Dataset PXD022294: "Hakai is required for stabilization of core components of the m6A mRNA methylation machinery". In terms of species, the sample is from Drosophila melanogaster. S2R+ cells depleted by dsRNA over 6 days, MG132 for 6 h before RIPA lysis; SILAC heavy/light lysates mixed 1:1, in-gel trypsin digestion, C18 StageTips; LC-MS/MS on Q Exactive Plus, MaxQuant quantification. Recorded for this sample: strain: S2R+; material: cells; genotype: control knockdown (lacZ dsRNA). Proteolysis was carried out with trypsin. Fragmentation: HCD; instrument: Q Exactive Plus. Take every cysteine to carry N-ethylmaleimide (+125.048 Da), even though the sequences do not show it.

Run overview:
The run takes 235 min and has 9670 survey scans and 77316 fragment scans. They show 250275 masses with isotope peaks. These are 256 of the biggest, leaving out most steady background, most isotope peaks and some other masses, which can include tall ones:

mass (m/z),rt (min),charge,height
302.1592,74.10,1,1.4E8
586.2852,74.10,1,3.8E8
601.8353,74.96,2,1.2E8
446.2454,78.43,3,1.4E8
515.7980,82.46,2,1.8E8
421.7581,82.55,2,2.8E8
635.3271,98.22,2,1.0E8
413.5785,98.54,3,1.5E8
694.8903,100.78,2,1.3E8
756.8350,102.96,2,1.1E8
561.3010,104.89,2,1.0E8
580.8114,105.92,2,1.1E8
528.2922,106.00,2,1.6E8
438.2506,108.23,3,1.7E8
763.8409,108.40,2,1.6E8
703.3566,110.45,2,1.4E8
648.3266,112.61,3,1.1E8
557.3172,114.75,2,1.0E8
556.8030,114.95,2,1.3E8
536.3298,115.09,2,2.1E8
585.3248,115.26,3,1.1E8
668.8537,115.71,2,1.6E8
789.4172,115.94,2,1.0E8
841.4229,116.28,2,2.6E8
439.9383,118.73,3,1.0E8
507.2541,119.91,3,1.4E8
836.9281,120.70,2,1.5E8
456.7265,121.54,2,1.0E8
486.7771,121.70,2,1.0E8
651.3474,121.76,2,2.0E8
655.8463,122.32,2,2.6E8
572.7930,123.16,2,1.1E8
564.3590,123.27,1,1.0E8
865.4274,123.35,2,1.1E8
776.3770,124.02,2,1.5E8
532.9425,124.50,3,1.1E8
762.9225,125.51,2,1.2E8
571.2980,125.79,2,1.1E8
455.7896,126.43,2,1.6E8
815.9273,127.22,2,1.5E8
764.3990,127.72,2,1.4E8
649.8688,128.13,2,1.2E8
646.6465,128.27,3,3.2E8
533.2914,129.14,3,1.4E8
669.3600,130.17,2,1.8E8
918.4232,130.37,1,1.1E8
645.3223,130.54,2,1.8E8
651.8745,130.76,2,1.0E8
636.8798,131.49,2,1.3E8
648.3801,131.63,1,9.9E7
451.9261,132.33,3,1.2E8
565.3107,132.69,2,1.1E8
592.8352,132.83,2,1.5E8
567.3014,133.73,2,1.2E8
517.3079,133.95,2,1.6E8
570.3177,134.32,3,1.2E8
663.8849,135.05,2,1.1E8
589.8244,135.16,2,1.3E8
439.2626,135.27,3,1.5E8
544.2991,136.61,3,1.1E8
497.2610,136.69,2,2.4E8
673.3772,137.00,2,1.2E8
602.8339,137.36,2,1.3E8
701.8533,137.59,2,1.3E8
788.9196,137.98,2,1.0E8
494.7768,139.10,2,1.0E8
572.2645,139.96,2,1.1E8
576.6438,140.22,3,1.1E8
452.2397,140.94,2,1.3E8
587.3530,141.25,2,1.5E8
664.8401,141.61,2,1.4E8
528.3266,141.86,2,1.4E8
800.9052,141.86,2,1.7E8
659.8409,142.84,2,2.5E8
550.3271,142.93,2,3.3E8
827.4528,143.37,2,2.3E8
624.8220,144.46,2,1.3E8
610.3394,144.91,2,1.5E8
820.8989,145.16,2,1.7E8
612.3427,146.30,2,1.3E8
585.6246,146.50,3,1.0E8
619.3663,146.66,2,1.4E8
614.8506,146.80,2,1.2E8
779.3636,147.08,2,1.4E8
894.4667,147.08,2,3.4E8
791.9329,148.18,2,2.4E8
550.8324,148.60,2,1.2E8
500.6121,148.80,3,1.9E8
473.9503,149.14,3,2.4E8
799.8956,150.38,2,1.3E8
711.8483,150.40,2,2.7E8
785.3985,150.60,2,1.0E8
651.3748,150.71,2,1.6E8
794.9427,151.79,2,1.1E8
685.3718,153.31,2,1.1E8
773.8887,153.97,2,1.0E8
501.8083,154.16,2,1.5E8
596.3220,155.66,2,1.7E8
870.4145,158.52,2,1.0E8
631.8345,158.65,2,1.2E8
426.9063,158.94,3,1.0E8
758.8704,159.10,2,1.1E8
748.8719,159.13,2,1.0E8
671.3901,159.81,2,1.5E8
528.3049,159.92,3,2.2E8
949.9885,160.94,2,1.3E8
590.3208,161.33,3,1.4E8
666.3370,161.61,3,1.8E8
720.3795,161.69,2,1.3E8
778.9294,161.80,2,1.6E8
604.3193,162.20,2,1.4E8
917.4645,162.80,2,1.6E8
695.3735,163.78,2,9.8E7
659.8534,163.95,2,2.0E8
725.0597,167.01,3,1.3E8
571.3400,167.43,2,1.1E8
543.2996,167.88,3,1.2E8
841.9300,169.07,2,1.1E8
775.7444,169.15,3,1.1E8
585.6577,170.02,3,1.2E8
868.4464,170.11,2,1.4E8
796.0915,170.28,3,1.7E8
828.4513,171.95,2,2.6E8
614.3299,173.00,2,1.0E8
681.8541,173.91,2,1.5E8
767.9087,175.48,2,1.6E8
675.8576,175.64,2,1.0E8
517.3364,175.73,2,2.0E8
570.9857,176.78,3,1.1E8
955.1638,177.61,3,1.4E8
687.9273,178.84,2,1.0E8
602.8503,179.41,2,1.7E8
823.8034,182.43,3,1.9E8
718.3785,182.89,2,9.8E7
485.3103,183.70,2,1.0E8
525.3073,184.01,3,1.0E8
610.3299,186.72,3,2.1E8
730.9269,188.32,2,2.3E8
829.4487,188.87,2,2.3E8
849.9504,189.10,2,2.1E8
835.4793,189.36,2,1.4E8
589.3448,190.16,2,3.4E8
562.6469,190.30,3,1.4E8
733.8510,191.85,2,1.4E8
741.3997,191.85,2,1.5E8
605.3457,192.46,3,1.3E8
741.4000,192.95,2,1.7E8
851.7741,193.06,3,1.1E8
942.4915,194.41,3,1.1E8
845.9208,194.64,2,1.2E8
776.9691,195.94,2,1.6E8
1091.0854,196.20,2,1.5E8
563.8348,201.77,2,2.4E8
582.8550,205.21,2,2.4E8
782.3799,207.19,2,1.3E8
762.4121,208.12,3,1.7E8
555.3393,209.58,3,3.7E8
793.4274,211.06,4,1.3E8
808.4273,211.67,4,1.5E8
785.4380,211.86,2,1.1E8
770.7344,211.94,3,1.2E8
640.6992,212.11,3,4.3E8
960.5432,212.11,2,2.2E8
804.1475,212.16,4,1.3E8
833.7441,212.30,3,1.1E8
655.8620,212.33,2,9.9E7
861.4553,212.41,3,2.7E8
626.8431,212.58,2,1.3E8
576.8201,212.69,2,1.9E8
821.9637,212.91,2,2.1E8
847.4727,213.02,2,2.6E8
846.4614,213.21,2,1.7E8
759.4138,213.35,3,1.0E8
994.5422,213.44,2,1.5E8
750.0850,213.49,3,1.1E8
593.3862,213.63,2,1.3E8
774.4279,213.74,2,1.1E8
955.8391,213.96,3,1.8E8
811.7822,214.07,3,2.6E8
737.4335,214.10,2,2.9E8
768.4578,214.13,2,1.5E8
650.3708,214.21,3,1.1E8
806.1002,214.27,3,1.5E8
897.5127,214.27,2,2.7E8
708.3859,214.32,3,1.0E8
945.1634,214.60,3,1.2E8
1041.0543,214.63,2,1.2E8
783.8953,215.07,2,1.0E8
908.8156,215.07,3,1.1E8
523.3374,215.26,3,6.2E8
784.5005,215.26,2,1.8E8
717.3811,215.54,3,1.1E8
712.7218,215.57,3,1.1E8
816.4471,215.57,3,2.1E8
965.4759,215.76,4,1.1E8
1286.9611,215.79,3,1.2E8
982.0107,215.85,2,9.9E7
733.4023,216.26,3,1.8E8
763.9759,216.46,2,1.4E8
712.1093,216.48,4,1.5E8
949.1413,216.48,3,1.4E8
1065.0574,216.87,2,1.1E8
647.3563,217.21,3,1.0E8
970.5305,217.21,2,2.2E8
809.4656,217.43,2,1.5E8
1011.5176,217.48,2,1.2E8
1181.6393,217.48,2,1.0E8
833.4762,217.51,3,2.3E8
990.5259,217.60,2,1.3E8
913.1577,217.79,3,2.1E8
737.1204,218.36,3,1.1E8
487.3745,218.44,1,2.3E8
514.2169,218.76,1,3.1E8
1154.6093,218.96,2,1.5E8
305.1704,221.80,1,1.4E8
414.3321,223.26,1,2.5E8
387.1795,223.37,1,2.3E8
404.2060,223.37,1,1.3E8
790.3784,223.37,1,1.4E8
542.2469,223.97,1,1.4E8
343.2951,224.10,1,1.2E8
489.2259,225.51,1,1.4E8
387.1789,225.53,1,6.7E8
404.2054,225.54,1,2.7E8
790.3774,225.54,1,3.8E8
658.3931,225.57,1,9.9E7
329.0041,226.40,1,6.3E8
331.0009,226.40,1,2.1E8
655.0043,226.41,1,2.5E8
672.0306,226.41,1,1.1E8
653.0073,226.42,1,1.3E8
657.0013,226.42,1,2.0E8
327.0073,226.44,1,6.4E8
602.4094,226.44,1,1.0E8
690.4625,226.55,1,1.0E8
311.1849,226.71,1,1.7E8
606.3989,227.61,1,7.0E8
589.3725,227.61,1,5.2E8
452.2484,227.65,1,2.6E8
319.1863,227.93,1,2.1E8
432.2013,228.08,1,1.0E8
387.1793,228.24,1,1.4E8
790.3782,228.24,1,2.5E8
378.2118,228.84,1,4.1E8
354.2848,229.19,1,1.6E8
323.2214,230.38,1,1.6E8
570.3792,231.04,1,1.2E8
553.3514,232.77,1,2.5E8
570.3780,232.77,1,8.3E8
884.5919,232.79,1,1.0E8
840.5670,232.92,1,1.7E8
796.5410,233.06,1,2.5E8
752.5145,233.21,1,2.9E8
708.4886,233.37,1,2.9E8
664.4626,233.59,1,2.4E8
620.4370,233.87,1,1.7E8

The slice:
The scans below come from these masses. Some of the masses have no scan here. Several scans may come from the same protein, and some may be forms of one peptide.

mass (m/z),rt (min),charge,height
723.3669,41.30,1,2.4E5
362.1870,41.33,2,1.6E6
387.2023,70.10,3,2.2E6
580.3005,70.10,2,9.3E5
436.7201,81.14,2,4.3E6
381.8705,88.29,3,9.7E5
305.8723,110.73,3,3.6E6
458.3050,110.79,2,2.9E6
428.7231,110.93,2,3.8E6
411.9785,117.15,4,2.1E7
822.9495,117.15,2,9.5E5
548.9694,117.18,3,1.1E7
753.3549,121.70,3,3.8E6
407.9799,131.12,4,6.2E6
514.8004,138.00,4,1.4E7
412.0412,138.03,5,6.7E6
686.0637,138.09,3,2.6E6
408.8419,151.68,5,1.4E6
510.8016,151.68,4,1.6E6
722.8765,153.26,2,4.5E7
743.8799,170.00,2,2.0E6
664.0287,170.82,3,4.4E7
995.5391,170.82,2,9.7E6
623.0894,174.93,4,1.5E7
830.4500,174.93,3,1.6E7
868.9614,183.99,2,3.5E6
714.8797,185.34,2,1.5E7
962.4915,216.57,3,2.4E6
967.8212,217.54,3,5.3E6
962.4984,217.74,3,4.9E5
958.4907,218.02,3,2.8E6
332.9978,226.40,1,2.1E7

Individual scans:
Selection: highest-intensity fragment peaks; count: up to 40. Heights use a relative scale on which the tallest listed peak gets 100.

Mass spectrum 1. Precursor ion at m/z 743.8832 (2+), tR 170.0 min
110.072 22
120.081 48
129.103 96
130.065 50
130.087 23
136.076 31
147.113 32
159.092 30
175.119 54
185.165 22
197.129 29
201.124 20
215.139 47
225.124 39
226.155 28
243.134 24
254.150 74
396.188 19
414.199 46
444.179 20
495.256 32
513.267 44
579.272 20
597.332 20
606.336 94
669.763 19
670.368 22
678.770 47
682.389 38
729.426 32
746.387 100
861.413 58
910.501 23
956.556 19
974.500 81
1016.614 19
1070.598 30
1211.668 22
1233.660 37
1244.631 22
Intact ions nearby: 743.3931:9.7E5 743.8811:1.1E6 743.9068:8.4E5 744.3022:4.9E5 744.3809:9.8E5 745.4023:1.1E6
Hits:
  [+42.0106]-SLGNVIDPM[+15.9949]DVIR - 75%
Ion assignments: y(6) (746.387); y(8) (974.500); y(7) (861.413); y(1) (175.119); a(2) (215.139); b(4) (414.199); b(5) (513.267); b(2)-H2O (225.124); y(6)-CH4SO (682.389); b(5)-H2O (495.256); b(2) (243.134); y(8)-CH4SO (910.501); y(11) (1244.631); b(4)-H2O (396.188)

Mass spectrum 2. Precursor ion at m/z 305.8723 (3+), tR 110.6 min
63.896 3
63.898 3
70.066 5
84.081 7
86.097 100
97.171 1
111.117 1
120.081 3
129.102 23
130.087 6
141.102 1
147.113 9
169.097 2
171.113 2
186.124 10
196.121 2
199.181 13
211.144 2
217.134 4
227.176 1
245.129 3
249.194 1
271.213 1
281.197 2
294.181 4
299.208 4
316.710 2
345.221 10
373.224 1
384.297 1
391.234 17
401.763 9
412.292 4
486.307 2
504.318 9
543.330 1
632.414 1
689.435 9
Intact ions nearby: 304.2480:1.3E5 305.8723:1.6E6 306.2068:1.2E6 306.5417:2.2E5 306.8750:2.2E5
Hits:
  LLGKLPFK - 99%
Ion assignments: Imm-L/I (86.097); y(1)-H2O (129.102); y(3) (391.234); a(2) (199.181); int GK (186.124); y(6) 2+ (345.221); y(7) 2+ (401.763); y(6) (689.435); y(1) (147.113); y(4) (504.318); Imm-K-NH3 (84.081); y(1)-NH3 (130.087); Imm-P (70.066); y(2) (294.181); int PF-CO (217.134); int LGK (299.208); b(4) (412.292); Imm-F (120.081); int PF (245.129); y(3) 2+ (196.121); y(5) 2+ (316.710); int LG (171.113); y(4)-H2O (486.307); int LP (211.144); y(3)-H2O (373.224); y(5) (632.414); a(4) (384.297); b(2) (227.176)

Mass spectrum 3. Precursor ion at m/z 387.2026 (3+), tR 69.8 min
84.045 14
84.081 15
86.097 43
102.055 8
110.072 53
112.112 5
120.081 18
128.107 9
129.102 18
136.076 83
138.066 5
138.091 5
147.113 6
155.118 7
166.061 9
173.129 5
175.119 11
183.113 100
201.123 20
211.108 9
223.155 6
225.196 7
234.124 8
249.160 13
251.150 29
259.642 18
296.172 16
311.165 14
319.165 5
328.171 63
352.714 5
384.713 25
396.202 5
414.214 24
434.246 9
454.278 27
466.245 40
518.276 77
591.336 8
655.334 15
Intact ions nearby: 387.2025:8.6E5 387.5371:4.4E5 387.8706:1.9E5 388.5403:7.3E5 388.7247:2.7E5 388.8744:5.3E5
Hits:
  EVYLHPM[+15.9949]VR - 99%
Ion assignments: Imm-Y (136.076); y(4) (518.276); y(5) 2+ (328.171); Imm-H (110.072); Imm-L/I (86.097); y(7) 2+ (466.245); int LH (251.150); y(4)-CH4SO (454.278); y(6) 2+ (384.713); int YLH (414.214); a(2) (201.123); y(4) 2+ (259.642); y(5)-CH4SO 2+ (296.172); y(5) (655.334); Imm-E-H2O (84.045); y(7) 3+ (311.165); y(1) (175.119); b(2)-H2O (211.108); y(7)-CH4SO 2+ (434.246); y(5)-CH4SO (591.336); a(1) (102.055); int LH-CO (223.155); y(6)-CH4SO 2+ (352.714)

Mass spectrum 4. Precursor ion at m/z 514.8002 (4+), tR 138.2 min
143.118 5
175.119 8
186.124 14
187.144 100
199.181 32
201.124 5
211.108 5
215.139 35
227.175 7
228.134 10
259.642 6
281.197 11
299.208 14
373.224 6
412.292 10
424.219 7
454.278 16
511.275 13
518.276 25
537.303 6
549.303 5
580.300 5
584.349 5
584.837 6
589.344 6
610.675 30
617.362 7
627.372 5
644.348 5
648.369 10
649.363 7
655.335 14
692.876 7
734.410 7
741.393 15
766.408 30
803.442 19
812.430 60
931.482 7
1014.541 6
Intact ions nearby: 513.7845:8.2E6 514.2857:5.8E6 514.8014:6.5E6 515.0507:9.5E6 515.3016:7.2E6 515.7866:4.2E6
Relative to scan 3, this peptide measures about 896.59 Da heavier. Shared peaks include scan 3's y(1), y(4), y(4) 2+ and y(5).
Hits:
  LLGKLPFKEVYLHPM[+15.9949]VR - 99%
Ion assignments: a(2) (199.181); y(15) 3+ (610.675); y(12) 2+ (766.408); y(4) (518.276); y(4)-CH4SO (454.278); int LGK (299.208); y(5) (655.335); y(12) 3+ (511.275); y(16) 3+ (648.369); b(4) (412.292); y(1) (175.119); y(12)-CH4SO 2+ (734.410); y(7) (931.482); b(2) (227.175); y(4) 2+ (259.642); int PFK (373.224); y(10) 2+ (644.348); y(9) 2+ (580.300)

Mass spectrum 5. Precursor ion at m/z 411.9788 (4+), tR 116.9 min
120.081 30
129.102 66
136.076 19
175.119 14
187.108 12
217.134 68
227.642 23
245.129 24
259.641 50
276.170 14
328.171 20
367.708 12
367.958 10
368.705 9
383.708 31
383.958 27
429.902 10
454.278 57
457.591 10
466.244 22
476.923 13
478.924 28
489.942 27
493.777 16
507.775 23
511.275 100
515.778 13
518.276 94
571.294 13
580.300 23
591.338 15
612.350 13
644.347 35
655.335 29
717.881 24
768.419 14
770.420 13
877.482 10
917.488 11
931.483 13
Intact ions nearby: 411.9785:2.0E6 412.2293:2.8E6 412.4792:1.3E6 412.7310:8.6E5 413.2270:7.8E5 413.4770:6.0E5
Compared with scan 4, the neutral mass is about 411.29 Da lighter. The peaks in common include that scan's y(1), y(4), y(4) 2+, y(5), y(7), y(9) 2+, y(10) 2+ and y(12) 3+.
Hits:
  LPFKEVYLHPM[+15.9949]VR - 99%
Ion assignments: y(12) 3+ (511.275); y(4) (518.276); int PF-CO (217.134); y(4)-CH4SO (454.278); y(4) 2+ (259.641); y(10) 2+ (644.347); y(12) 4+ (383.708); Imm-F (120.081); y(5) (655.335); y(11) 3+ (478.924); y(12) 4+ isotope (383.958); int PF (245.129); y(11) 2+ (717.881); y(4)-CH4SO 2+ (227.642); y(9) 2+ (580.300); y(7) 2+ (466.244); y(5) 2+ (328.171); Imm-Y (136.076); y(5)-CH4SO (591.338); int FK (276.170); y(1) (175.119); y(6) (768.419); y(10)-CH4SO 2+ (612.350); y(8) 2+ (515.778); y(7) (931.483); y(9)-H2O 2+ (571.294); y(10) 3+ (429.902); b(7) (877.482)

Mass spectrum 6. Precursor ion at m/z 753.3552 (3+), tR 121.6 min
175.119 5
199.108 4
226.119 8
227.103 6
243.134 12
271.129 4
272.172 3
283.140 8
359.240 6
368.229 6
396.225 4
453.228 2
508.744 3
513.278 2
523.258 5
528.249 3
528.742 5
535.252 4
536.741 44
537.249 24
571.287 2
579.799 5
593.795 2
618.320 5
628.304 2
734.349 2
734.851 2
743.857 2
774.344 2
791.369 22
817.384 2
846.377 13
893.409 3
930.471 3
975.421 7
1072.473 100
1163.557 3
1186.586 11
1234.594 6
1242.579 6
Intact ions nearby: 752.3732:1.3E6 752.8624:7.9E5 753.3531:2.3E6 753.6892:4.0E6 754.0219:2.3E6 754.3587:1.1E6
Hits:
  AGQKQDYPQGIPECGSDALR - 99%
Ion assignments: y(9) (1072.473); y(9) 2+ (536.741); b(10) 2+ (537.249); b(7) (791.369); y(7) (846.377); b(11) (1186.586); int PQ (226.119); int PQG (283.140); y(8) (975.421); y(11) (1242.579); int PE (227.103); y(3) (359.240); y(1) (175.119); b(10)-NH3 2+ (528.742); y(6) (618.320); int KQDY (535.252); int PE-CO (199.108); int PQGI (396.225); b(9) 2+ (508.744); b(10)-H2O 2+ (528.249); b(6) (628.304); y(13) 2+ isotope (734.851); b(7)-NH3 (774.344); b(11) 2+ (593.795); y(13) 2+ (734.349); b(5) (513.278)

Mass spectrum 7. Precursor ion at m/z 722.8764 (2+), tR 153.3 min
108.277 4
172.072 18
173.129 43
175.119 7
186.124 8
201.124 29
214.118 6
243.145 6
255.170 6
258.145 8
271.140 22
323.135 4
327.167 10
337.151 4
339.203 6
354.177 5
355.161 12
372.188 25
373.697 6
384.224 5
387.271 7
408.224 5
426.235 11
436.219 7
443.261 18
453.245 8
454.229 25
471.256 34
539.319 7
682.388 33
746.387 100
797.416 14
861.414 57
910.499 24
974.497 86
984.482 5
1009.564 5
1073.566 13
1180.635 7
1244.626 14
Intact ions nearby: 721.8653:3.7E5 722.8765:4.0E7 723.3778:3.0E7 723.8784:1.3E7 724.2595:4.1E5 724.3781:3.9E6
Hits:
  SLGNVIDPM[+15.9949]DVIR - 99%
Ion assignments: y(6) (746.387); y(8) (974.497); y(7) (861.414); a(2) (173.129); b(5) (471.256); y(6)-CH4SO (682.388); b(2) (201.124); b(5)-NH3 (454.229); b(4) (372.188); y(8)-CH4SO (910.499); int GNV (271.140); int GN (172.072); a(5) (443.261); y(11) (1244.626); y(7)-CH4SO (797.416); y(9) (1073.566); b(4)-NH3 (355.161); int NV-CO (186.124); b(5)-H2O (453.245); b(3) (258.145); y(1) (175.119); y(11)-CH4SO (1180.635); y(3) (387.271); int NV (214.118); y(6) 2+ (373.697); b(4)-H2O (354.177); int LGNV (384.224); y(9)-CH4SO (1009.564)

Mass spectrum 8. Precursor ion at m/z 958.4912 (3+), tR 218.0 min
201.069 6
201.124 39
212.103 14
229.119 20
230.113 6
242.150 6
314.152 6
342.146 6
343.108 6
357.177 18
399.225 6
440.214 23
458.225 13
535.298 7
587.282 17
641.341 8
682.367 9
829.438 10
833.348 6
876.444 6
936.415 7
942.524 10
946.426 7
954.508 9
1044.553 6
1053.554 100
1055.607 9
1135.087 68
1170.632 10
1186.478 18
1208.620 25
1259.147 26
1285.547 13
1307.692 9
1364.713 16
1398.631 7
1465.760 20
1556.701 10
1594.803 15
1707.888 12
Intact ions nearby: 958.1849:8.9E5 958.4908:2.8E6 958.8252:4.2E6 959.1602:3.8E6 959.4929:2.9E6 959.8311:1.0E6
Hits:
  DLQTFYPTSLLETGHDILFFW[+3.9949]VAR - 85%
Ion assignments: y(18) 2+ (1053.554); y(19) 2+ (1135.087); a(2) (201.124); y(21) 2+ (1259.147); y(20) 2+ (1208.620); b(4)-H2O (440.214); y(12) (1465.760); b(2) (229.119); b(3) (357.177); b(5)-H2O (587.282); y(11) (1364.713); y(13) (1594.803); int QT-H2O (212.103); b(4) (458.225); y(14) (1707.888); y(7) (942.524); y(6) (829.438); y(9) (1170.632); y(5) (682.367); y(8) (1055.607); y(16) 2+ (954.508); y(10) (1307.692); y(4) (535.298); y(18)-H2O 2+ (1044.553); int QT (230.113); int PTSL (399.225); int LQ (242.150)

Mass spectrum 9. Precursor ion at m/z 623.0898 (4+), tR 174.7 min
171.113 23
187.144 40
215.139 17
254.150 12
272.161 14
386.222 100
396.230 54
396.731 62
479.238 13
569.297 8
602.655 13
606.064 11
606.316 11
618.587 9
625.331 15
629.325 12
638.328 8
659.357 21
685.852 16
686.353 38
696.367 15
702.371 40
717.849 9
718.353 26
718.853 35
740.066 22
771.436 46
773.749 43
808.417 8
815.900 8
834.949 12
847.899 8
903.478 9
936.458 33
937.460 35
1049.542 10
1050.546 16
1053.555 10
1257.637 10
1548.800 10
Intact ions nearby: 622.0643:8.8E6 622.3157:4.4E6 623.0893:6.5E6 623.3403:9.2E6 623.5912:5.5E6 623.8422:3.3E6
Hits:
  GITLEGLHAQLVGSNLDPREIEK - 90%
Ion assignments: y(6) 2+ (386.222); y(6) (771.436); y(21) 3+ (773.749); int IT-CO (187.144); y(19) 3+ (702.371); b(2) (171.113); y(20) 3+ (740.066); y(18) 3+ (659.357); int IT (215.139); int PREIE (625.331); b(3) (272.161); y(16) 3+ (602.655); b(3)-H2O (254.150); y(15) 2+ (834.949); y(11) 2+ (629.325); y(11) (1257.637); parent-H2O 4+ (618.587); y(16) 2+ (903.478)

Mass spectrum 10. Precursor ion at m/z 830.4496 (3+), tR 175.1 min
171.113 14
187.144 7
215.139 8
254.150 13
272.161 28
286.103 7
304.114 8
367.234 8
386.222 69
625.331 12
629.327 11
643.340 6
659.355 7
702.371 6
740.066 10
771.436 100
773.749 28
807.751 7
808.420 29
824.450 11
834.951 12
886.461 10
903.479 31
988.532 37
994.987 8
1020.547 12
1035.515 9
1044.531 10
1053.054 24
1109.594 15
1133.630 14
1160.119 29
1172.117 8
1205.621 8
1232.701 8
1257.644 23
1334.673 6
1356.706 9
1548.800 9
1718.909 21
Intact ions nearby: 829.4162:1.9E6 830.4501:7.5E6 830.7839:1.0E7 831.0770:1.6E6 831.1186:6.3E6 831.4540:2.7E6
Same neutral mass as scan 9, in a different charge state and at about the same time. The peaks in common include scan 9's y(6), y(6) 2+, y(11), y(11) 2+, y(15) 2+, y(16) 2+, y(20) 3+ and y(21) 3+.
Hits:
  GITLEGLHAQLVGSNLDPREIEK - 99%
Ion assignments: y(6) (771.436); y(6) 2+ (386.222); y(18) 2+ (988.532); y(16) 2+ (903.479); y(21) 2+ (1160.119); y(21) 3+ (773.749); b(3) (272.161); y(19) 2+ (1053.054); y(11) (1257.644); b(17) (1718.909); y(20) 2+ (1109.594); b(11) (1133.630); b(2) (171.113); b(3)-H2O (254.150); int PREIE (625.331); b(10) (1020.547); y(15) 2+ (834.951); parent-H2O 3+ (824.450); y(11) 2+ (629.327); y(19)-NH3 2+ (1044.531); y(20) 3+ (740.066); y(7) (886.461); y(12) (1356.706); int IT (215.139); b(4)-H2O (367.234); b(12) (1232.701); b(22) 2+ (1172.117); int IT-CO (187.144)

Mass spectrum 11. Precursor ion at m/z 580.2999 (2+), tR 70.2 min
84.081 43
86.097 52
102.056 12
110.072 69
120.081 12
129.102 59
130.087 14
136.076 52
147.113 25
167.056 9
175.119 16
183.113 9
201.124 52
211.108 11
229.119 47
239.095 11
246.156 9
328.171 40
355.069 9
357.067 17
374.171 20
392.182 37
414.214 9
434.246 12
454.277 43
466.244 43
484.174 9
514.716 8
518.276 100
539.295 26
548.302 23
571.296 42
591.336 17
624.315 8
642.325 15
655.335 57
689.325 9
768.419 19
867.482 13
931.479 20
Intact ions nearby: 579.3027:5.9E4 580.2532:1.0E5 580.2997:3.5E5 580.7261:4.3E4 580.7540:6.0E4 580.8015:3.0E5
The same neutral mass as scan 3, in a different charge state and at about the same time. Shared peaks include that scan's y(1), y(4), y(5), y(5) 2+ and y(7) 2+.
Hits:
  EVYLHPM[+15.9949]VR - 99%
Ion assignments: y(4) (518.276); Imm-H (110.072); y(5) (655.335); a(2) (201.124); Imm-Y (136.076); Imm-L/I (86.097); b(2) (229.119); y(7) 2+ (466.244); y(4)-CH4SO (454.277); parent-H2O 2+ (571.296); y(5) 2+ (328.171); b(3) (392.182); parent-CH4SO 2+ (548.302); y(7) (931.479); b(3)-H2O (374.171); y(6) (768.419); y(5)-CH4SO (591.336); y(1) (175.119); b(5) (642.325); y(7)-CH4SO (867.482); y(7)-CH4SO 2+ (434.246); a(1) (102.056); b(2)-H2O (211.108); int YLH (414.214); b(5)-H2O (624.315)

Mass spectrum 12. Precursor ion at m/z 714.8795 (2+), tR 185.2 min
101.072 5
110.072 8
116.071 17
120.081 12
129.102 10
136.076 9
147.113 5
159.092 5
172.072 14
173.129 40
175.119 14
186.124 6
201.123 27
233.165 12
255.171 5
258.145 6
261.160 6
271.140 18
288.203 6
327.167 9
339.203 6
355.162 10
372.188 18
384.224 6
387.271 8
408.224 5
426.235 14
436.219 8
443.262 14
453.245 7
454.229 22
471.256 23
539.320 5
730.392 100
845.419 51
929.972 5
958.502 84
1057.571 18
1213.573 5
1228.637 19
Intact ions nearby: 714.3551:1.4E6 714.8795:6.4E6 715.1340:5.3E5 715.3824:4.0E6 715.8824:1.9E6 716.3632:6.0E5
Relative to scan 7, the neutral mass is about 15.99 Da lighter. Recurring here: scan 7's b(2), b(3), b(4), b(5), y(1) and y(3). Moved by the same mass: that scan's y(6) to 730.392, y(7) to 845.419, y(8) to 958.502, y(9) to 1057.571, y(11) to 1228.637.
Hits:
  SLGNVIDPMDVIR - 99%
Ion assignments: y(6) (730.392); y(8) (958.502); y(7) (845.419); a(2) (173.129); b(2) (201.123); b(5) (471.256); b(5)-NH3 (454.229); y(11) (1228.637); y(9) (1057.571); b(4) (372.188); int GNV (271.140); int GN (172.072); y(1) (175.119); a(5) (443.262); b(4)-NH3 (355.162); y(3) (387.271); b(5)-H2O (453.245); b(3) (258.145); y(2) (288.203); int LGNV (384.224)

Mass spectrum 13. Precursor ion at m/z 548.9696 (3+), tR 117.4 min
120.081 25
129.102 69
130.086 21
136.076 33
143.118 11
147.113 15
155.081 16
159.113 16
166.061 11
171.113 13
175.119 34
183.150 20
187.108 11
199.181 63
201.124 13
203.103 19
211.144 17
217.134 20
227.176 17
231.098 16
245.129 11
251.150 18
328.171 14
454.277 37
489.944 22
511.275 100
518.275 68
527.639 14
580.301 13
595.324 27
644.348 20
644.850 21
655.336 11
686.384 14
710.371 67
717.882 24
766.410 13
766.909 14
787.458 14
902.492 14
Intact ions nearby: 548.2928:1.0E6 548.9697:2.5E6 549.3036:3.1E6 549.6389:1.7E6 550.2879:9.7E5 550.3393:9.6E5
Same neutral mass as scan 5, in a different charge state. Shared peaks include that scan's y(1), y(4), y(5), y(5) 2+, y(9) 2+, y(10) 2+, y(11) 2+ and y(12) 3+.
Hits:
  LPFKEVYLHPM[+15.9949]VR - 99%
Ion assignments: y(12) 3+ (511.275); y(4) (518.275); y(4)-CH4SO (454.277); y(1) (175.119); Imm-Y (136.076); Imm-F (120.081); y(11) 2+ (717.882); y(10) 2+ isotope (644.850); a(2) (183.150); y(10) 2+ (644.348); b(2) (211.144); y(12) 2+ isotope (766.909); y(5) 2+ (328.171); parent-CH4SO 3+ (527.639); y(12) 2+ (766.410); y(9) 2+ (580.301); y(5) (655.336)

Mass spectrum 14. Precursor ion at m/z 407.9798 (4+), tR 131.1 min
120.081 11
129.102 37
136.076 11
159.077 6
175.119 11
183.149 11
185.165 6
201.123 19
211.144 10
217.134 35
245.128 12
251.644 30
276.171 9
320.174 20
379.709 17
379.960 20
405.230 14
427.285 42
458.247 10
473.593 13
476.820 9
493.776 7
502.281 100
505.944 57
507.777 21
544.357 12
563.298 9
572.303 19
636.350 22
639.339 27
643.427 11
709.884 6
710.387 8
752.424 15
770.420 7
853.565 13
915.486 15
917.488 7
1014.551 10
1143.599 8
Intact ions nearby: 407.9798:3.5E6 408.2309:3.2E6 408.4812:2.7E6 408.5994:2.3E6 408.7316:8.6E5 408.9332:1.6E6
Relative to scan 5, the neutral mass is about 16.00 Da lighter. Recurring here: that scan's y(1). Moved by the same mass, divided by the ion's charge: scan 5's y(4) to 502.281, y(4) 2+ to 251.644, y(5) to 639.339, y(5) 2+ to 320.174, y(6) to 752.424.
Hits:
  LPFKEVYLHPMVR - 99%
Ion assignments: y(4) (502.281); y(12) 3+ (505.944); int PF-CO (217.134); y(4) 2+ (251.644); y(5) (639.339); y(10) 2+ (636.350); y(8) 2+ (507.777); y(5) 2+ (320.174); y(12) 4+ isotope (379.960); y(9) 2+ (572.303); y(12) 4+ (379.709); y(7) (915.486); y(6) (752.424); y(3) (405.230); y(11) 3+ (473.593); int PF (245.128); Imm-Y (136.076); y(1) (175.119); Imm-F (120.081); a(2) (183.149); y(7) 2+ (458.247); b(2) (211.144); y(8) (1014.551); y(9)-H2O 2+ (563.298); int FK (276.171); y(11) 2+ isotope (710.387); y(9) (1143.599); y(11) 2+ (709.884)

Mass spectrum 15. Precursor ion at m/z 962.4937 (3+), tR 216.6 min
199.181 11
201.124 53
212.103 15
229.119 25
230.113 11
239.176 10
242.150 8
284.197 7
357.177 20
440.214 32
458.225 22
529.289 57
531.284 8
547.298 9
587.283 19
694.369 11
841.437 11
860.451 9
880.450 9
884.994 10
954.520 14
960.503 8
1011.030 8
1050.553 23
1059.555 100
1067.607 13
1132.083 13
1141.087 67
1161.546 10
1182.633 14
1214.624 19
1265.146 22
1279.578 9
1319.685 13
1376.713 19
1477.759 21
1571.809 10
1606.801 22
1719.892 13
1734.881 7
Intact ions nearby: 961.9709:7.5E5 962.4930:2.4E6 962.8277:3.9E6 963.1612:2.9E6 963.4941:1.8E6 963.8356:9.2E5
Hits:
  DLQTFYPTSLLETGHDILFFW[+15.9949]VAR - 35%
Ion assignments: y(18) 2+ (1059.555); y(19) 2+ (1141.087); y(4)-H2O (529.289); a(2) (201.124); b(4)-H2O (440.214); b(2) (229.119); y(18)-H2O 2+ (1050.553); y(21) 2+ (1265.146); y(13) (1606.801); b(4) (458.225); y(12) (1477.759); b(3) (357.177); y(20) 2+ (1214.624); b(5)-H2O (587.283); y(11) (1376.713); int QT-H2O (212.103); y(7) (954.520); y(9) (1182.633); y(8) (1067.607); y(14) (1719.892); y(19)-H2O 2+ (1132.083); y(10) (1319.685); y(5) (694.369); y(6) (841.437); int QT (230.113); y(14) 2+ (860.451); y(4) (547.298); y(17) 2+ (1011.030); int LQ (242.150); y(16) 2+ (960.503)

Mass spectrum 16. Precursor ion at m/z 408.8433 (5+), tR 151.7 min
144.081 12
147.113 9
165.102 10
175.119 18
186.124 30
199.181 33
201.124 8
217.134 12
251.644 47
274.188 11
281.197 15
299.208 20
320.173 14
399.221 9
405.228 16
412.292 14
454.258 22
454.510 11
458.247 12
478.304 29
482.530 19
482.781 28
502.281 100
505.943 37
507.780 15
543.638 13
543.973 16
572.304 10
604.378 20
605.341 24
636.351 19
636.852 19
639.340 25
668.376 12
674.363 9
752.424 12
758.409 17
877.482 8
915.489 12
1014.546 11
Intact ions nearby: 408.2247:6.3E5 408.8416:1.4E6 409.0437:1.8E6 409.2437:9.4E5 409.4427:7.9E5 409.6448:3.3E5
Against scan 4, this peptide measures about 15.99 Da lighter. Shared peaks include scan 4's b(4) and y(1). Moved by the same mass, divided by the ion's charge: that scan's y(4) to 502.281, y(4) 2+ to 251.644, y(5) to 639.340, y(7) to 915.489, y(9) 2+ to 572.304.
Hits:
  LLGKLPFKEVYLHPMVR - 99%
Ion assignments: y(4) (502.281); y(4) 2+ (251.644); y(12) 3+ (505.943); a(2) (199.181); int GK (186.124); y(5) (639.340); y(15) 3+ (605.341); int LGK (299.208); y(10) 2+ isotope (636.852); y(10) 2+ (636.351); y(1) (175.119); y(12) 2+ (758.409); y(13) 3+ isotope (543.973); y(3) (405.228); y(8) 2+ (507.780); b(4) (412.292); y(5) 2+ (320.173); y(13) 3+ (543.638); y(7) 2+ (458.247); y(7) (915.489); y(6) (752.424); y(2) (274.188); y(9) 2+ (572.304)

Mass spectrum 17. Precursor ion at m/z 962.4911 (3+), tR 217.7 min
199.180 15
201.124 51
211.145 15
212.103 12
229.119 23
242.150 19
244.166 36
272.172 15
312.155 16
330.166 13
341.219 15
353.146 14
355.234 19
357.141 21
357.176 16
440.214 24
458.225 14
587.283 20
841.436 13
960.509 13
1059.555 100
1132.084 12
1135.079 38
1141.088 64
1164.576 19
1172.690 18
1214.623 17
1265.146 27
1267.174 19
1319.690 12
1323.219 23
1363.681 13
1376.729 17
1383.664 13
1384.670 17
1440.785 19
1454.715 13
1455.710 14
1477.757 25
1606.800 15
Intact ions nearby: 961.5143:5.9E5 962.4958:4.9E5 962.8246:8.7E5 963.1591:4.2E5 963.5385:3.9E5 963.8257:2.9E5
Hits:
  DLQTFYPTSLLETGHDILFFW[+15.9949]VAR - 35%
Ion assignments: y(18) 2+ (1059.555); y(19) 2+ (1141.088); a(2) (201.124); y(21) 2+ (1265.146); y(12) (1477.757); b(4)-H2O (440.214); b(2) (229.119); b(5)-H2O (587.283); int LQ (242.150); y(20) 2+ (1214.623); b(3) (357.176); y(13) (1606.800); b(4) (458.225); y(16) 2+ (960.509); y(6) (841.436); y(10) (1319.690); y(19)-H2O 2+ (1132.084)

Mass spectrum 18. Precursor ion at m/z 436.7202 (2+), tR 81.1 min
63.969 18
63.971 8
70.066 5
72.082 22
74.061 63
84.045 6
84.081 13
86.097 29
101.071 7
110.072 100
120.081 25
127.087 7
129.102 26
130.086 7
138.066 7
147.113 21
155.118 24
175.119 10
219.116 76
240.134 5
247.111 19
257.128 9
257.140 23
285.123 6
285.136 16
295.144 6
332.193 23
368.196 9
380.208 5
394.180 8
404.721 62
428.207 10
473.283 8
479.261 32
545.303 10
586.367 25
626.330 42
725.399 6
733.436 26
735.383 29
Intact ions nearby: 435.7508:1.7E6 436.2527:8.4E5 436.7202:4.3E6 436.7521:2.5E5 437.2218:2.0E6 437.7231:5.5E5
Hits:
  M[+15.9949]VFFGQK - 99%
Ion assignments: a(2) (219.116); parent-CH4SO 2+ (404.721); y(5) (626.330); y(4) (479.261); y(1)-H2O (129.102); Imm-F (120.081); y(3) (332.193); Imm-V (72.082); y(1) (147.113); b(2) (247.111); Imm-K-NH3 (84.081); parent-NH3 2+ (428.207); b(3) (394.180); y(1)-NH3 (130.086); Imm-Q (101.071); Imm-Q-NH3 (84.045); y(6) (725.399); y(4) 2+ (240.134)

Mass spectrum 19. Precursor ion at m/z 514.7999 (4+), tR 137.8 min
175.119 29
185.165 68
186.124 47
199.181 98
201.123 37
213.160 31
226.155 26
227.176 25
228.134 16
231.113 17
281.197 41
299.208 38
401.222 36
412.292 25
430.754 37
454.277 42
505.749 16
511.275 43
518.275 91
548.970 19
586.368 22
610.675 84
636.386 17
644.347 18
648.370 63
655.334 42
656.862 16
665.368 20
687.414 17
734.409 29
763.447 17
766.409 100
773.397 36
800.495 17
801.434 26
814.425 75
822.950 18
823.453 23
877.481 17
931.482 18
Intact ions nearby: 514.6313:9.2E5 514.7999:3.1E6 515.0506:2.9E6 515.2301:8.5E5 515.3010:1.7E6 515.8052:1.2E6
Same precursor as scan 4 and at about the same time. Recurring here: scan 4's y(4), y(5), y(7), y(10) 2+, y(12) 2+, y(12) 3+, y(15) 3+ and y(16) 3+.
Hits:
  LLGKLPFKEVYLHPM[+15.9949]VR - 99%
Ion assignments: y(12) 2+ (766.409); a(2) (199.181); y(4) (518.275); y(15) 3+ (610.675); y(16) 3+ (648.370); int GK (186.124); y(12) 3+ (511.275); y(5) (655.334); y(4)-CH4SO (454.277); int LGK (299.208); y(1) (175.119); y(12)-CH4SO 2+ (734.409); b(4) (412.292); b(2) (227.176); y(13) 2+ isotope (823.453); y(13) 3+ (548.970); y(10) 2+ (644.347); y(13) 2+ (822.950); y(7) (931.482)

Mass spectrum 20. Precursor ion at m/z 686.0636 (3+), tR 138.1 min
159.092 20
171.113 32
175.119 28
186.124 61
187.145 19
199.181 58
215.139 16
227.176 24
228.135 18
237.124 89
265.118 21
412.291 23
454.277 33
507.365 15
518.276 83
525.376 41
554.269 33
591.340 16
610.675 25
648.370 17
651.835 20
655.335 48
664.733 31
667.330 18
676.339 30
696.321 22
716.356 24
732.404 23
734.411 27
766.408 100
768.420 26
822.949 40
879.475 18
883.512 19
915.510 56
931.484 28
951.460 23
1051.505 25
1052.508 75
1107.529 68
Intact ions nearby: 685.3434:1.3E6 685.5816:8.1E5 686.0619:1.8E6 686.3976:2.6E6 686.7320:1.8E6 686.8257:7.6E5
Same neutral mass as scan 19, at another charge and at about the same time. Recurring here: scan 19's y(1), y(4), y(5), y(7), y(12) 2+, y(13) 2+, y(15) 3+ and y(16) 3+.
Hits:
  LLGKLPFKEVYLHPM[+15.9949]VR - 99%
Ion assignments: y(12) 2+ (766.408); y(4) (518.276); int GK (186.124); a(2) (199.181); y(15) 2+ (915.510); y(5) (655.335); b(5) (525.376); y(13) 2+ (822.949); y(4)-CH4SO (454.277); int LG (171.113); parent-CH4SO 3+ (664.733); y(7) (931.484); y(1) (175.119); y(12)-CH4SO 2+ (734.411); y(6) (768.420); y(15) 3+ (610.675); b(2) (227.176); b(4) (412.291); y(15)-CH4SO 2+ (883.512); y(16) 3+ (648.370); y(5)-CH4SO (591.340); b(5)-H2O (507.365)

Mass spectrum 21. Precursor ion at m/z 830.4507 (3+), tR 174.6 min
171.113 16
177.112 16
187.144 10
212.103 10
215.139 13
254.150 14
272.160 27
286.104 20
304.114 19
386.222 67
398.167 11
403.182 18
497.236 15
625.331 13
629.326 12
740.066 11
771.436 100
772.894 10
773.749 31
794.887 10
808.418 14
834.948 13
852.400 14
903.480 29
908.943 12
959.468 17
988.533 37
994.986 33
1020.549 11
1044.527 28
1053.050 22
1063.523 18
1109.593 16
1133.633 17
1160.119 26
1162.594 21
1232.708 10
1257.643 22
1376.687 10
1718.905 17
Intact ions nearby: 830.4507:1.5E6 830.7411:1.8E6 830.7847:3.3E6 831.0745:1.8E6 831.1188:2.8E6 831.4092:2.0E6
The same neutral mass as scan 9, in a different charge state and at about the same time. The peaks in common include that scan's y(6), y(6) 2+, y(11), y(11) 2+, y(15) 2+, y(16) 2+, y(20) 3+ and y(21) 3+.
Hits:
  GITLEGLHAQLVGSNLDPREIEK - 90%
Ion assignments: y(6) (771.436); y(6) 2+ (386.222); y(18) 2+ (988.533); y(21) 3+ (773.749); y(16) 2+ (903.480); b(3) (272.160); y(21) 2+ (1160.119); y(19) 2+ (1053.050); y(11) (1257.643); b(17) (1718.905); b(11) (1133.633); b(2) (171.113); y(20) 2+ (1109.593); b(3)-H2O (254.150); y(15) 2+ (834.948); int PREIE (625.331); int IT (215.139); y(11) 2+ (629.326); b(10) (1020.549); y(20) 3+ (740.066); int IT-CO (187.144); b(12) (1232.708)

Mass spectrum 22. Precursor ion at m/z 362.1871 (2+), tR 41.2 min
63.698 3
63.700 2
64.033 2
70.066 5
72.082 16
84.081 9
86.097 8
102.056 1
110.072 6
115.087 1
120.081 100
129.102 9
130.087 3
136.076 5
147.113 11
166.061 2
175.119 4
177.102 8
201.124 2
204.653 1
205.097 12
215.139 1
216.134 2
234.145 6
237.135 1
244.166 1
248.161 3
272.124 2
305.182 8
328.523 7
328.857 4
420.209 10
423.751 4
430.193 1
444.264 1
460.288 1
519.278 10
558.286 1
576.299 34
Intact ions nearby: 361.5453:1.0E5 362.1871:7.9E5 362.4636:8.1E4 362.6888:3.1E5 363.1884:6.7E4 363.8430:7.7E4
Hits:
  FGVDASK - 99%
Ion assignments: Imm-F (120.081); y(6) (576.299); Imm-V (72.082); b(2) (205.097); y(1) (147.113); y(4) (420.209); y(5) (519.278); y(1)-H2O (129.102); Imm-K-NH3 (84.081); a(2) (177.102); y(3) (305.182); y(2) (234.145); y(1)-NH3 (130.087); int GVD (272.124); y(2)-H2O (216.134); y(6)-H2O (558.286)

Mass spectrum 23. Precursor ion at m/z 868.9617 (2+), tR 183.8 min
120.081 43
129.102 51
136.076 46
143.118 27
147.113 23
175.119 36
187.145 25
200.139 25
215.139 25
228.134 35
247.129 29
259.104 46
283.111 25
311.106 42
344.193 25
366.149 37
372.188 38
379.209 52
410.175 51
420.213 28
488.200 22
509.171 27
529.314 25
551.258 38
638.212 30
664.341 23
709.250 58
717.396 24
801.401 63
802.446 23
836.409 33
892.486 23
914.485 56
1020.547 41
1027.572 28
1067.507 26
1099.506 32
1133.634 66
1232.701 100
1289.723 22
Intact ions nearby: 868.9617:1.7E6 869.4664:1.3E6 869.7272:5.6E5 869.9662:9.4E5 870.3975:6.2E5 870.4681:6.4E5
Against scan 10, this peptide measures about 752.42 Da lighter. Recurring here: that scan's b(10), b(11) and b(12).
Hits:
  GITLEGLHAQLVGSNLD - 90%
Ion assignments: b(12) (1232.701); b(11) (1133.634); int GLHA (379.209); int GSN (259.104); b(10) (1020.547); int GSNL (372.188); y(2) (247.129); a(2) (143.118); b(9) (892.486); b(16) 2+ (802.446); y(5)-NH3 (488.200); b(13) (1289.723)

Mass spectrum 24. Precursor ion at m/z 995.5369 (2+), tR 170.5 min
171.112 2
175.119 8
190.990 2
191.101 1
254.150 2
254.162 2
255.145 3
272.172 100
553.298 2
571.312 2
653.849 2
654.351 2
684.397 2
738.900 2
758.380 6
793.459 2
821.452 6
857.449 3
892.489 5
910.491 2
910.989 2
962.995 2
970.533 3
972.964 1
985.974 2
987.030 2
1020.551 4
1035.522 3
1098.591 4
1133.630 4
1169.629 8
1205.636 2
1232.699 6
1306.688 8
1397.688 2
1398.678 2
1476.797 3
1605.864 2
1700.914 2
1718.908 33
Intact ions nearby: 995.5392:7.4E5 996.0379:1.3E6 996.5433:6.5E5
Compared with scan 23, the neutral mass is about 253.15 Da heavier. The peaks in common include scan 23's b(9), b(10), b(11) and b(12).
Hits:
  GITLEGLHAQLVGSNLDPR - 99%
Ion assignments: y(2) (272.172); b(17) (1718.908); y(12) (1306.688); y(1) (175.119); y(11) (1169.629); b(12) (1232.699); y(7) (758.380); b(8) (821.452); b(9) (892.489); b(11) (1133.630); y(10) (1098.591); b(10) (1020.551); y(8) (857.449); y(14) (1476.797); y(9) (970.533); y(2)-NH3 (255.145); y(17) 2+ isotope (910.989); b(3)-H2O (254.150); y(14) 2+ (738.900); y(12) 2+ isotope (654.351); b(6)-H2O (553.298); parent-NH3 2+ (987.030); y(17) 2+ (910.491); b(2) (171.112); b(6) (571.312); y(12) 2+ (653.849); b(7) (684.397); a(8) (793.459); y(2)-H2O (254.162)

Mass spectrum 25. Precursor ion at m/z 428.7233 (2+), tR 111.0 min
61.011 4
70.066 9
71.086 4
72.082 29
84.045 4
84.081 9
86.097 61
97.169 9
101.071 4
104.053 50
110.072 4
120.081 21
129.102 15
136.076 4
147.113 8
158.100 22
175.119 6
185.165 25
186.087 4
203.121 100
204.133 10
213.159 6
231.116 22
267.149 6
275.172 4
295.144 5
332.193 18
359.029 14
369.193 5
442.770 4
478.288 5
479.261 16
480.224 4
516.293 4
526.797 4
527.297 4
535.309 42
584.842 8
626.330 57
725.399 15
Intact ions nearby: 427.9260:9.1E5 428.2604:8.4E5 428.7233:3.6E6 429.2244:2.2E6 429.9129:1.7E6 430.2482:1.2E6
Against scan 18, the neutral mass is about 15.99 Da lighter. Recurring here: scan 18's y(1), y(3), y(4), y(5) and y(6). Shifted by that mass: scan 18's b(2) to 231.116.
Hits:
  MVFFGQK - 99%
Ion assignments: a(2) (203.121); y(5) (626.330); Imm-M (104.053); Imm-V (72.082); b(2) (231.116); Imm-F (120.081); y(3) (332.193); y(4) (479.261); y(6) (725.399); y(1)-H2O (129.102); Imm-K-NH3 (84.081); y(1) (147.113); int FF-CO (267.149); int FF (295.144); int FFGQ (480.224); int GQ (186.087); Imm-Q (101.071); Imm-Q-NH3 (84.045); y(2) (275.172)

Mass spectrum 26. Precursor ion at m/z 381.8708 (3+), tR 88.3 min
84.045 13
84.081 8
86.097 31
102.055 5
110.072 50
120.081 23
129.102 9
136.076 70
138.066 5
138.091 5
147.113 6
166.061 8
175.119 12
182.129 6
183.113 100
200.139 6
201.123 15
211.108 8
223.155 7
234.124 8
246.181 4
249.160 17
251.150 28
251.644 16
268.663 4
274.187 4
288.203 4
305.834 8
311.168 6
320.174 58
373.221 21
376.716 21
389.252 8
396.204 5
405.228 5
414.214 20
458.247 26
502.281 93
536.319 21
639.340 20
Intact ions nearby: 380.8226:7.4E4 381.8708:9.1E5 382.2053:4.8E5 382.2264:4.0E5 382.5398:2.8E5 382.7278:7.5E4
Against scan 11, this peptide measures about 15.99 Da lighter. The peaks in common include that scan's y(1). Shifted by that mass, divided by the ion's charge: that scan's y(4) to 502.281, y(5) to 639.340, y(5) 2+ to 320.174, y(7) 2+ to 458.247.
Hits:
  EVYLHPMVR - 99%
Ion assignments: y(4) (502.281); Imm-Y (136.076); y(5) 2+ (320.174); Imm-H (110.072); Imm-L/I (86.097); int LH (251.150); y(7) 2+ (458.247); y(6) 2+ (376.716); y(5) (639.340); int YLH (414.214); y(4) 2+ (251.644); a(2) (201.123); Imm-E-H2O (84.045); y(1) (175.119); y(7) 3+ (305.834); b(2)-H2O (211.108); int LH-CO (223.155); a(1) (102.055); y(3) (405.228); y(2) (274.187)

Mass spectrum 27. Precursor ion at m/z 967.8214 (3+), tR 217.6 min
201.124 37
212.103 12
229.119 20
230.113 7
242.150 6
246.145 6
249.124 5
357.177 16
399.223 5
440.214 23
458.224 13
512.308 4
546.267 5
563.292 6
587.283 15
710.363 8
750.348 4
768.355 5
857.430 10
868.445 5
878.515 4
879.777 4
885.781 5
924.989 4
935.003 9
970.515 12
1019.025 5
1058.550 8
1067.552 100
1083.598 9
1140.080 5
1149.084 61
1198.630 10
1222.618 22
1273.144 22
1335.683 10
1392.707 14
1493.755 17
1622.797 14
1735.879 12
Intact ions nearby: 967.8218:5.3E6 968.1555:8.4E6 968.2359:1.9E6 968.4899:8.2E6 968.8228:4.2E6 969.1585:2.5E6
Against scan 8, the neutral mass is about 27.99 Da heavier. The peaks in common include scan 8's b(2), b(3) and b(4). Shifted by that mass: that scan's y(4) to 563.292, y(5) to 710.363, y(6) to 857.430, y(7) to 970.515, y(8) to 1083.598.
Hits:
  DLQTFYPTSLLETGHDILFFW[+31.9898]VAR - 85%
Ion assignments: y(18) 2+ (1067.552); y(19) 2+ (1149.084); a(2) (201.124); b(4)-H2O (440.214); y(21) 2+ (1273.144); y(20) 2+ (1222.618); b(2) (229.119); y(12) (1493.755); b(3) (357.177); b(5)-H2O (587.283); y(13) (1622.797); y(11) (1392.707); b(4) (458.224); y(14) (1735.879); int QT-H2O (212.103); y(7) (970.515); y(10) (1335.683); y(6) (857.430); y(9) (1198.630); y(8) (1083.598); y(18)-H2O 2+ (1058.550); y(5) (710.363); int QT (230.113); int LQ (242.150); y(4) (563.292); y(17) 2+ (1019.025); y(14) 2+ (868.445); y(4)-NH3 (546.267); int TF (249.124); b(6) (768.355); y(19)-H2O 2+ (1140.080); int PTSL (399.223); int PTSLL (512.308); y(15) 2+ (924.989); b(6)-H2O (750.348)

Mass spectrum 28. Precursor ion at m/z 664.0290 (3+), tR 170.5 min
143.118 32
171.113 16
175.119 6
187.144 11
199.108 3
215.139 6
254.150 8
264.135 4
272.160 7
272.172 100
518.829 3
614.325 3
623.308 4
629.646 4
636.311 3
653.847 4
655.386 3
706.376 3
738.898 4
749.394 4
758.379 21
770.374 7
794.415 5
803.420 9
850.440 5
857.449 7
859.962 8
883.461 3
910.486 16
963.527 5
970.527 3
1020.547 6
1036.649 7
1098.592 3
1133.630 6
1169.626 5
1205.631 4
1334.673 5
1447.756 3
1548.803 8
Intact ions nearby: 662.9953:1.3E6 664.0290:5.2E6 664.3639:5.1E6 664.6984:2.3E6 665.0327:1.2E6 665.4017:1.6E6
The same neutral mass as scan 24, at another charge and at about the same time. Shared peaks include scan 24's y(7), y(8), y(9), y(10), y(11), y(12) 2+, y(14) 2+ and y(17) 2+.
Hits:
  GITLEGLHAQLVGSNLDPR - 99%
Ion assignments: y(2) (272.172); a(2) (143.118); y(7) (758.379); b(2) (171.113); y(17) 2+ (910.486); int IT-CO (187.144); y(15) 2+ (803.420); b(17) 2+ (859.962); b(3)-H2O (254.150); y(8) (857.449); b(3) (272.160); y(1) (175.119); b(10) (1020.547); int IT (215.139); b(11) (1133.630); y(11) (1169.626); y(15)-H2O 2+ (794.415); y(14) 2+ (738.898); y(12) 2+ (653.847); y(9) (970.527); y(5) (614.325); y(10) (1098.592)

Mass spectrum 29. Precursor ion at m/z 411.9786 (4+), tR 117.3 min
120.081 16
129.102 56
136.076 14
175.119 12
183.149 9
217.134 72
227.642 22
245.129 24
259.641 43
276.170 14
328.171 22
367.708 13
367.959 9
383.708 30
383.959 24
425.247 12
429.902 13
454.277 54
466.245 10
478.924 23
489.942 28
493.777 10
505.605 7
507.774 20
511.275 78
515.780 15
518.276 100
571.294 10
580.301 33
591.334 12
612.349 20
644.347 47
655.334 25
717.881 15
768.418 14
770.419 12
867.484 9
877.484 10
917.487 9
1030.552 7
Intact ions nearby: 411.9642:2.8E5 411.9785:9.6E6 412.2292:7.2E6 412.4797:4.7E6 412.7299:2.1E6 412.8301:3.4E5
The same precursor as scan 5 and at about the same time. Shared peaks include that scan's y(8) 2+, y(9) 2+, y(10) 2+, y(10) 3+, y(11) 2+, y(11) 3+, y(12) 3+ and y(12) 4+.
Hits:
  LPFKEVYLHPM[+15.9949]VR - 99%
Ion assignments: y(4) (518.276); y(12) 3+ (511.275); int PF-CO (217.134); y(4)-CH4SO (454.277); y(10) 2+ (644.347); y(4) 2+ (259.641); y(9) 2+ (580.301); y(12) 4+ (383.708); y(5) (655.334); y(12) 4+ isotope (383.959); int PF (245.129); y(11) 3+ (478.924); y(4)-CH4SO 2+ (227.642); y(5) 2+ (328.171); y(10)-CH4SO 2+ (612.349); Imm-F (120.081); y(8) 2+ (515.780); y(11) 2+ (717.881); y(6) (768.418); int FK (276.170); Imm-Y (136.076); y(10) 3+ (429.902); y(1) (175.119); y(5)-CH4SO (591.334); y(7) 2+ (466.245); y(9)-H2O 2+ (571.294); b(7) (877.484); a(2) (183.149); y(7)-CH4SO (867.484); y(8) (1030.552)

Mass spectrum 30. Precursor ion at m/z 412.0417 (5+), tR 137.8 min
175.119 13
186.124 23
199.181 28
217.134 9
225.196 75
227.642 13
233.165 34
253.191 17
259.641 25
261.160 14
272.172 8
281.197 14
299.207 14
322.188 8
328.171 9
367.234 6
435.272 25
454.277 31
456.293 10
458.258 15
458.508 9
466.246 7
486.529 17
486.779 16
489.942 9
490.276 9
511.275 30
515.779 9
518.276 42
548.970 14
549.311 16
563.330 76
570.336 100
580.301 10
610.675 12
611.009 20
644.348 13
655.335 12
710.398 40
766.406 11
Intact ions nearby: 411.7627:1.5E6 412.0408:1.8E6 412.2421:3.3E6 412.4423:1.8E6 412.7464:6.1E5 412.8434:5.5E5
The same neutral mass as scan 4, at another charge and at about the same time. Shared peaks include that scan's y(4), y(4) 2+, y(5), y(9) 2+, y(10) 2+, y(12) 2+, y(12) 3+ and y(15) 3+.
Hits:
  LLGKLPFKEVYLHPM[+15.9949]VR - 99%
Ion assignments: y(4) (518.276); y(4)-CH4SO (454.277); y(12) 3+ (511.275); a(2) (199.181); y(4) 2+ (259.641); y(15) 3+ isotope (611.009); y(13) 3+ (548.970); int LGK (299.207); y(1) (175.119); y(10) 2+ (644.348); y(4)-CH4SO 2+ (227.642); y(15) 3+ (610.675); y(5) (655.335); y(12) 2+ (766.406); y(9) 2+ (580.301); y(5) 2+ (328.171); y(8) 2+ (515.779); y(7) 2+ (466.246)

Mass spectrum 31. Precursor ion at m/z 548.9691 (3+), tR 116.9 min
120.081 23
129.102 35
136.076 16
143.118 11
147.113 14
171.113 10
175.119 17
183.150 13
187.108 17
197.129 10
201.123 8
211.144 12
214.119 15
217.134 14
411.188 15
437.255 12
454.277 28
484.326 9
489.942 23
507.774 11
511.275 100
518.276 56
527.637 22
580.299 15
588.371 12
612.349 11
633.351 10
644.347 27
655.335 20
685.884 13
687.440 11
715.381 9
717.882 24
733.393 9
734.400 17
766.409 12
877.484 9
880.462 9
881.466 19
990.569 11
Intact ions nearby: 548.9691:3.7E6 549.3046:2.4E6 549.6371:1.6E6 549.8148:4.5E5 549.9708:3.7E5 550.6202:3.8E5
Same neutral mass as scan 29, at another charge and at about the same time. Recurring here: scan 29's b(7), y(1), y(4), y(5), y(9) 2+, y(10) 2+, y(11) 2+ and y(12) 3+.
Hits:
  LPFKEVYLHPM[+15.9949]VR - 99%
Ion assignments: y(12) 3+ (511.275); y(4) (518.276); y(4)-CH4SO (454.277); y(10) 2+ (644.347); y(11) 2+ (717.882); Imm-F (120.081); parent-CH4SO 3+ (527.637); y(5) (655.335); y(1) (175.119); Imm-Y (136.076); y(9) 2+ (580.299); y(11)-CH4SO 2+ (685.884); a(2) (183.150); y(12) 2+ (766.409); b(2) (211.144); y(10)-CH4SO 2+ (612.349); b(8) (990.569); b(7) (877.484)

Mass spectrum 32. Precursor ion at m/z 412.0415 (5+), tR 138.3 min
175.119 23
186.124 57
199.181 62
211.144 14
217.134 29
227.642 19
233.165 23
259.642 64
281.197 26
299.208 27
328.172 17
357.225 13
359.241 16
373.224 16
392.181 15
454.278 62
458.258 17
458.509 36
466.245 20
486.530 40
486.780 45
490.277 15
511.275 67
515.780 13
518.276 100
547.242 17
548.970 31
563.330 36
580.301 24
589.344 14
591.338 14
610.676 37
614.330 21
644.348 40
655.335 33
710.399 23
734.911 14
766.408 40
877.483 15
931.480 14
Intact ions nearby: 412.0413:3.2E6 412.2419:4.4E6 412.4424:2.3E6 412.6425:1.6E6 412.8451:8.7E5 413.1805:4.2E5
The same neutral mass as scan 4, at another charge and at about the same time. The peaks in common include that scan's y(4) 2+, y(5), y(7), y(9) 2+, y(10) 2+, y(12) 2+, y(12) 3+ and y(15) 3+.
Hits:
  LLGKLPFKEVYLHPM[+15.9949]VR - 99%
Ion assignments: y(4) (518.276); y(12) 3+ (511.275); y(4) 2+ (259.642); a(2) (199.181); y(4)-CH4SO (454.278); int GK (186.124); y(10) 2+ (644.348); y(12) 2+ (766.408); y(15) 3+ (610.676); y(5) (655.335); y(13) 3+ (548.970); int LGK (299.208); y(9) 2+ (580.301); y(1) (175.119); y(7) 2+ (466.245); y(4)-CH4SO 2+ (227.642); y(5) 2+ (328.172); int PFK (373.224); int EVY (392.181); int LP (211.144); y(5)-CH4SO (591.338); y(7) (931.480); y(8) 2+ (515.780); y(3)-CH4SO (357.225)

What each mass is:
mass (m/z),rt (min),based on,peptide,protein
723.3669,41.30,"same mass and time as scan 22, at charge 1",FGVDASK,ValRS
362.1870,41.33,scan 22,FGVDASK,ValRS
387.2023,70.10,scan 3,EVYLHPM[+15.9949]VR,ValRS
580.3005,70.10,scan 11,EVYLHPM[+15.9949]VR,ValRS
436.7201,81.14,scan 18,M[+15.9949]VFFGQK,ValRS
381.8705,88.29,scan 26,EVYLHPMVR,ValRS
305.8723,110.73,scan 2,LLGKLPFK,ValRS
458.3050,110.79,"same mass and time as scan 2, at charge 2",LLGKLPFK,ValRS
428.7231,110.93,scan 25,MVFFGQK,ValRS
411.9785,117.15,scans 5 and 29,LPFKEVYLHPM[+15.9949]VR,ValRS
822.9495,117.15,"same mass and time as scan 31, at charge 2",LPFKEVYLHPM[+15.9949]VR,ValRS
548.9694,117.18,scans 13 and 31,LPFKEVYLHPM[+15.9949]VR,ValRS
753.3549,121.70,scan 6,AGQKQDYPQGIPECGSDALR,ValRS
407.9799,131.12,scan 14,LPFKEVYLHPMVR,ValRS
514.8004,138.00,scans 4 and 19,LLGKLPFKEVYLHPM[+15.9949]VR,ValRS
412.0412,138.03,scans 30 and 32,LLGKLPFKEVYLHPM[+15.9949]VR,ValRS
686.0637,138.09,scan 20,LLGKLPFKEVYLHPM[+15.9949]VR,ValRS
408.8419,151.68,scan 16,LLGKLPFKEVYLHPMVR,ValRS
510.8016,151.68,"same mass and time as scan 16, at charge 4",LLGKLPFKEVYLHPMVR,ValRS
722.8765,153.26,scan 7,SLGNVIDPM[+15.9949]DVIR,ValRS
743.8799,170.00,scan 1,[+42.0106]-SLGNVIDPM[+15.9949]DVIR (uncertain),"ValRS, if the peptide is right"
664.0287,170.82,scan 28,GITLEGLHAQLVGSNLDPR,ValRS
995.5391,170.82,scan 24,GITLEGLHAQLVGSNLDPR,ValRS
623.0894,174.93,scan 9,GITLEGLHAQLVGSNLDPREIEK,ValRS
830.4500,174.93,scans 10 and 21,GITLEGLHAQLVGSNLDPREIEK,ValRS
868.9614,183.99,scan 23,GITLEGLHAQLVGSNLD,ValRS
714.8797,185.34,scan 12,SLGNVIDPMDVIR,ValRS
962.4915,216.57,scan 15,DLQTFYPTSLLETGHDILFFW[+15.9949]VAR (only a guess),"ValRS, if the peptide is right"
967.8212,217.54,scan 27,DLQTFYPTSLLETGHDILFFW[+31.9898]VAR,ValRS
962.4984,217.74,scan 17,DLQTFYPTSLLETGHDILFFW[+15.9949]VAR (only a guess),"ValRS, if the peptide is right"
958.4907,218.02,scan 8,DLQTFYPTSLLETGHDILFFW[+3.9949]VAR,ValRS
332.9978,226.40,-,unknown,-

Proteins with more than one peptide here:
- Scans 2, 3, 4, 5, 6, 7, 8, 9, 10, 11, 12, 13, 14, 16, 18, 19, 20, 21, 22, 23, 24, 25, 26, 27, 28, 29, 30, 31 and 32: 12 peptides of Valine--tRNA ligase (ValRS, Q960E6). These scans cover residues 563-569, 601-648, 658-693 and 696-715 of its 1049 residues. Scans 1, 15 and 17 may belong here too.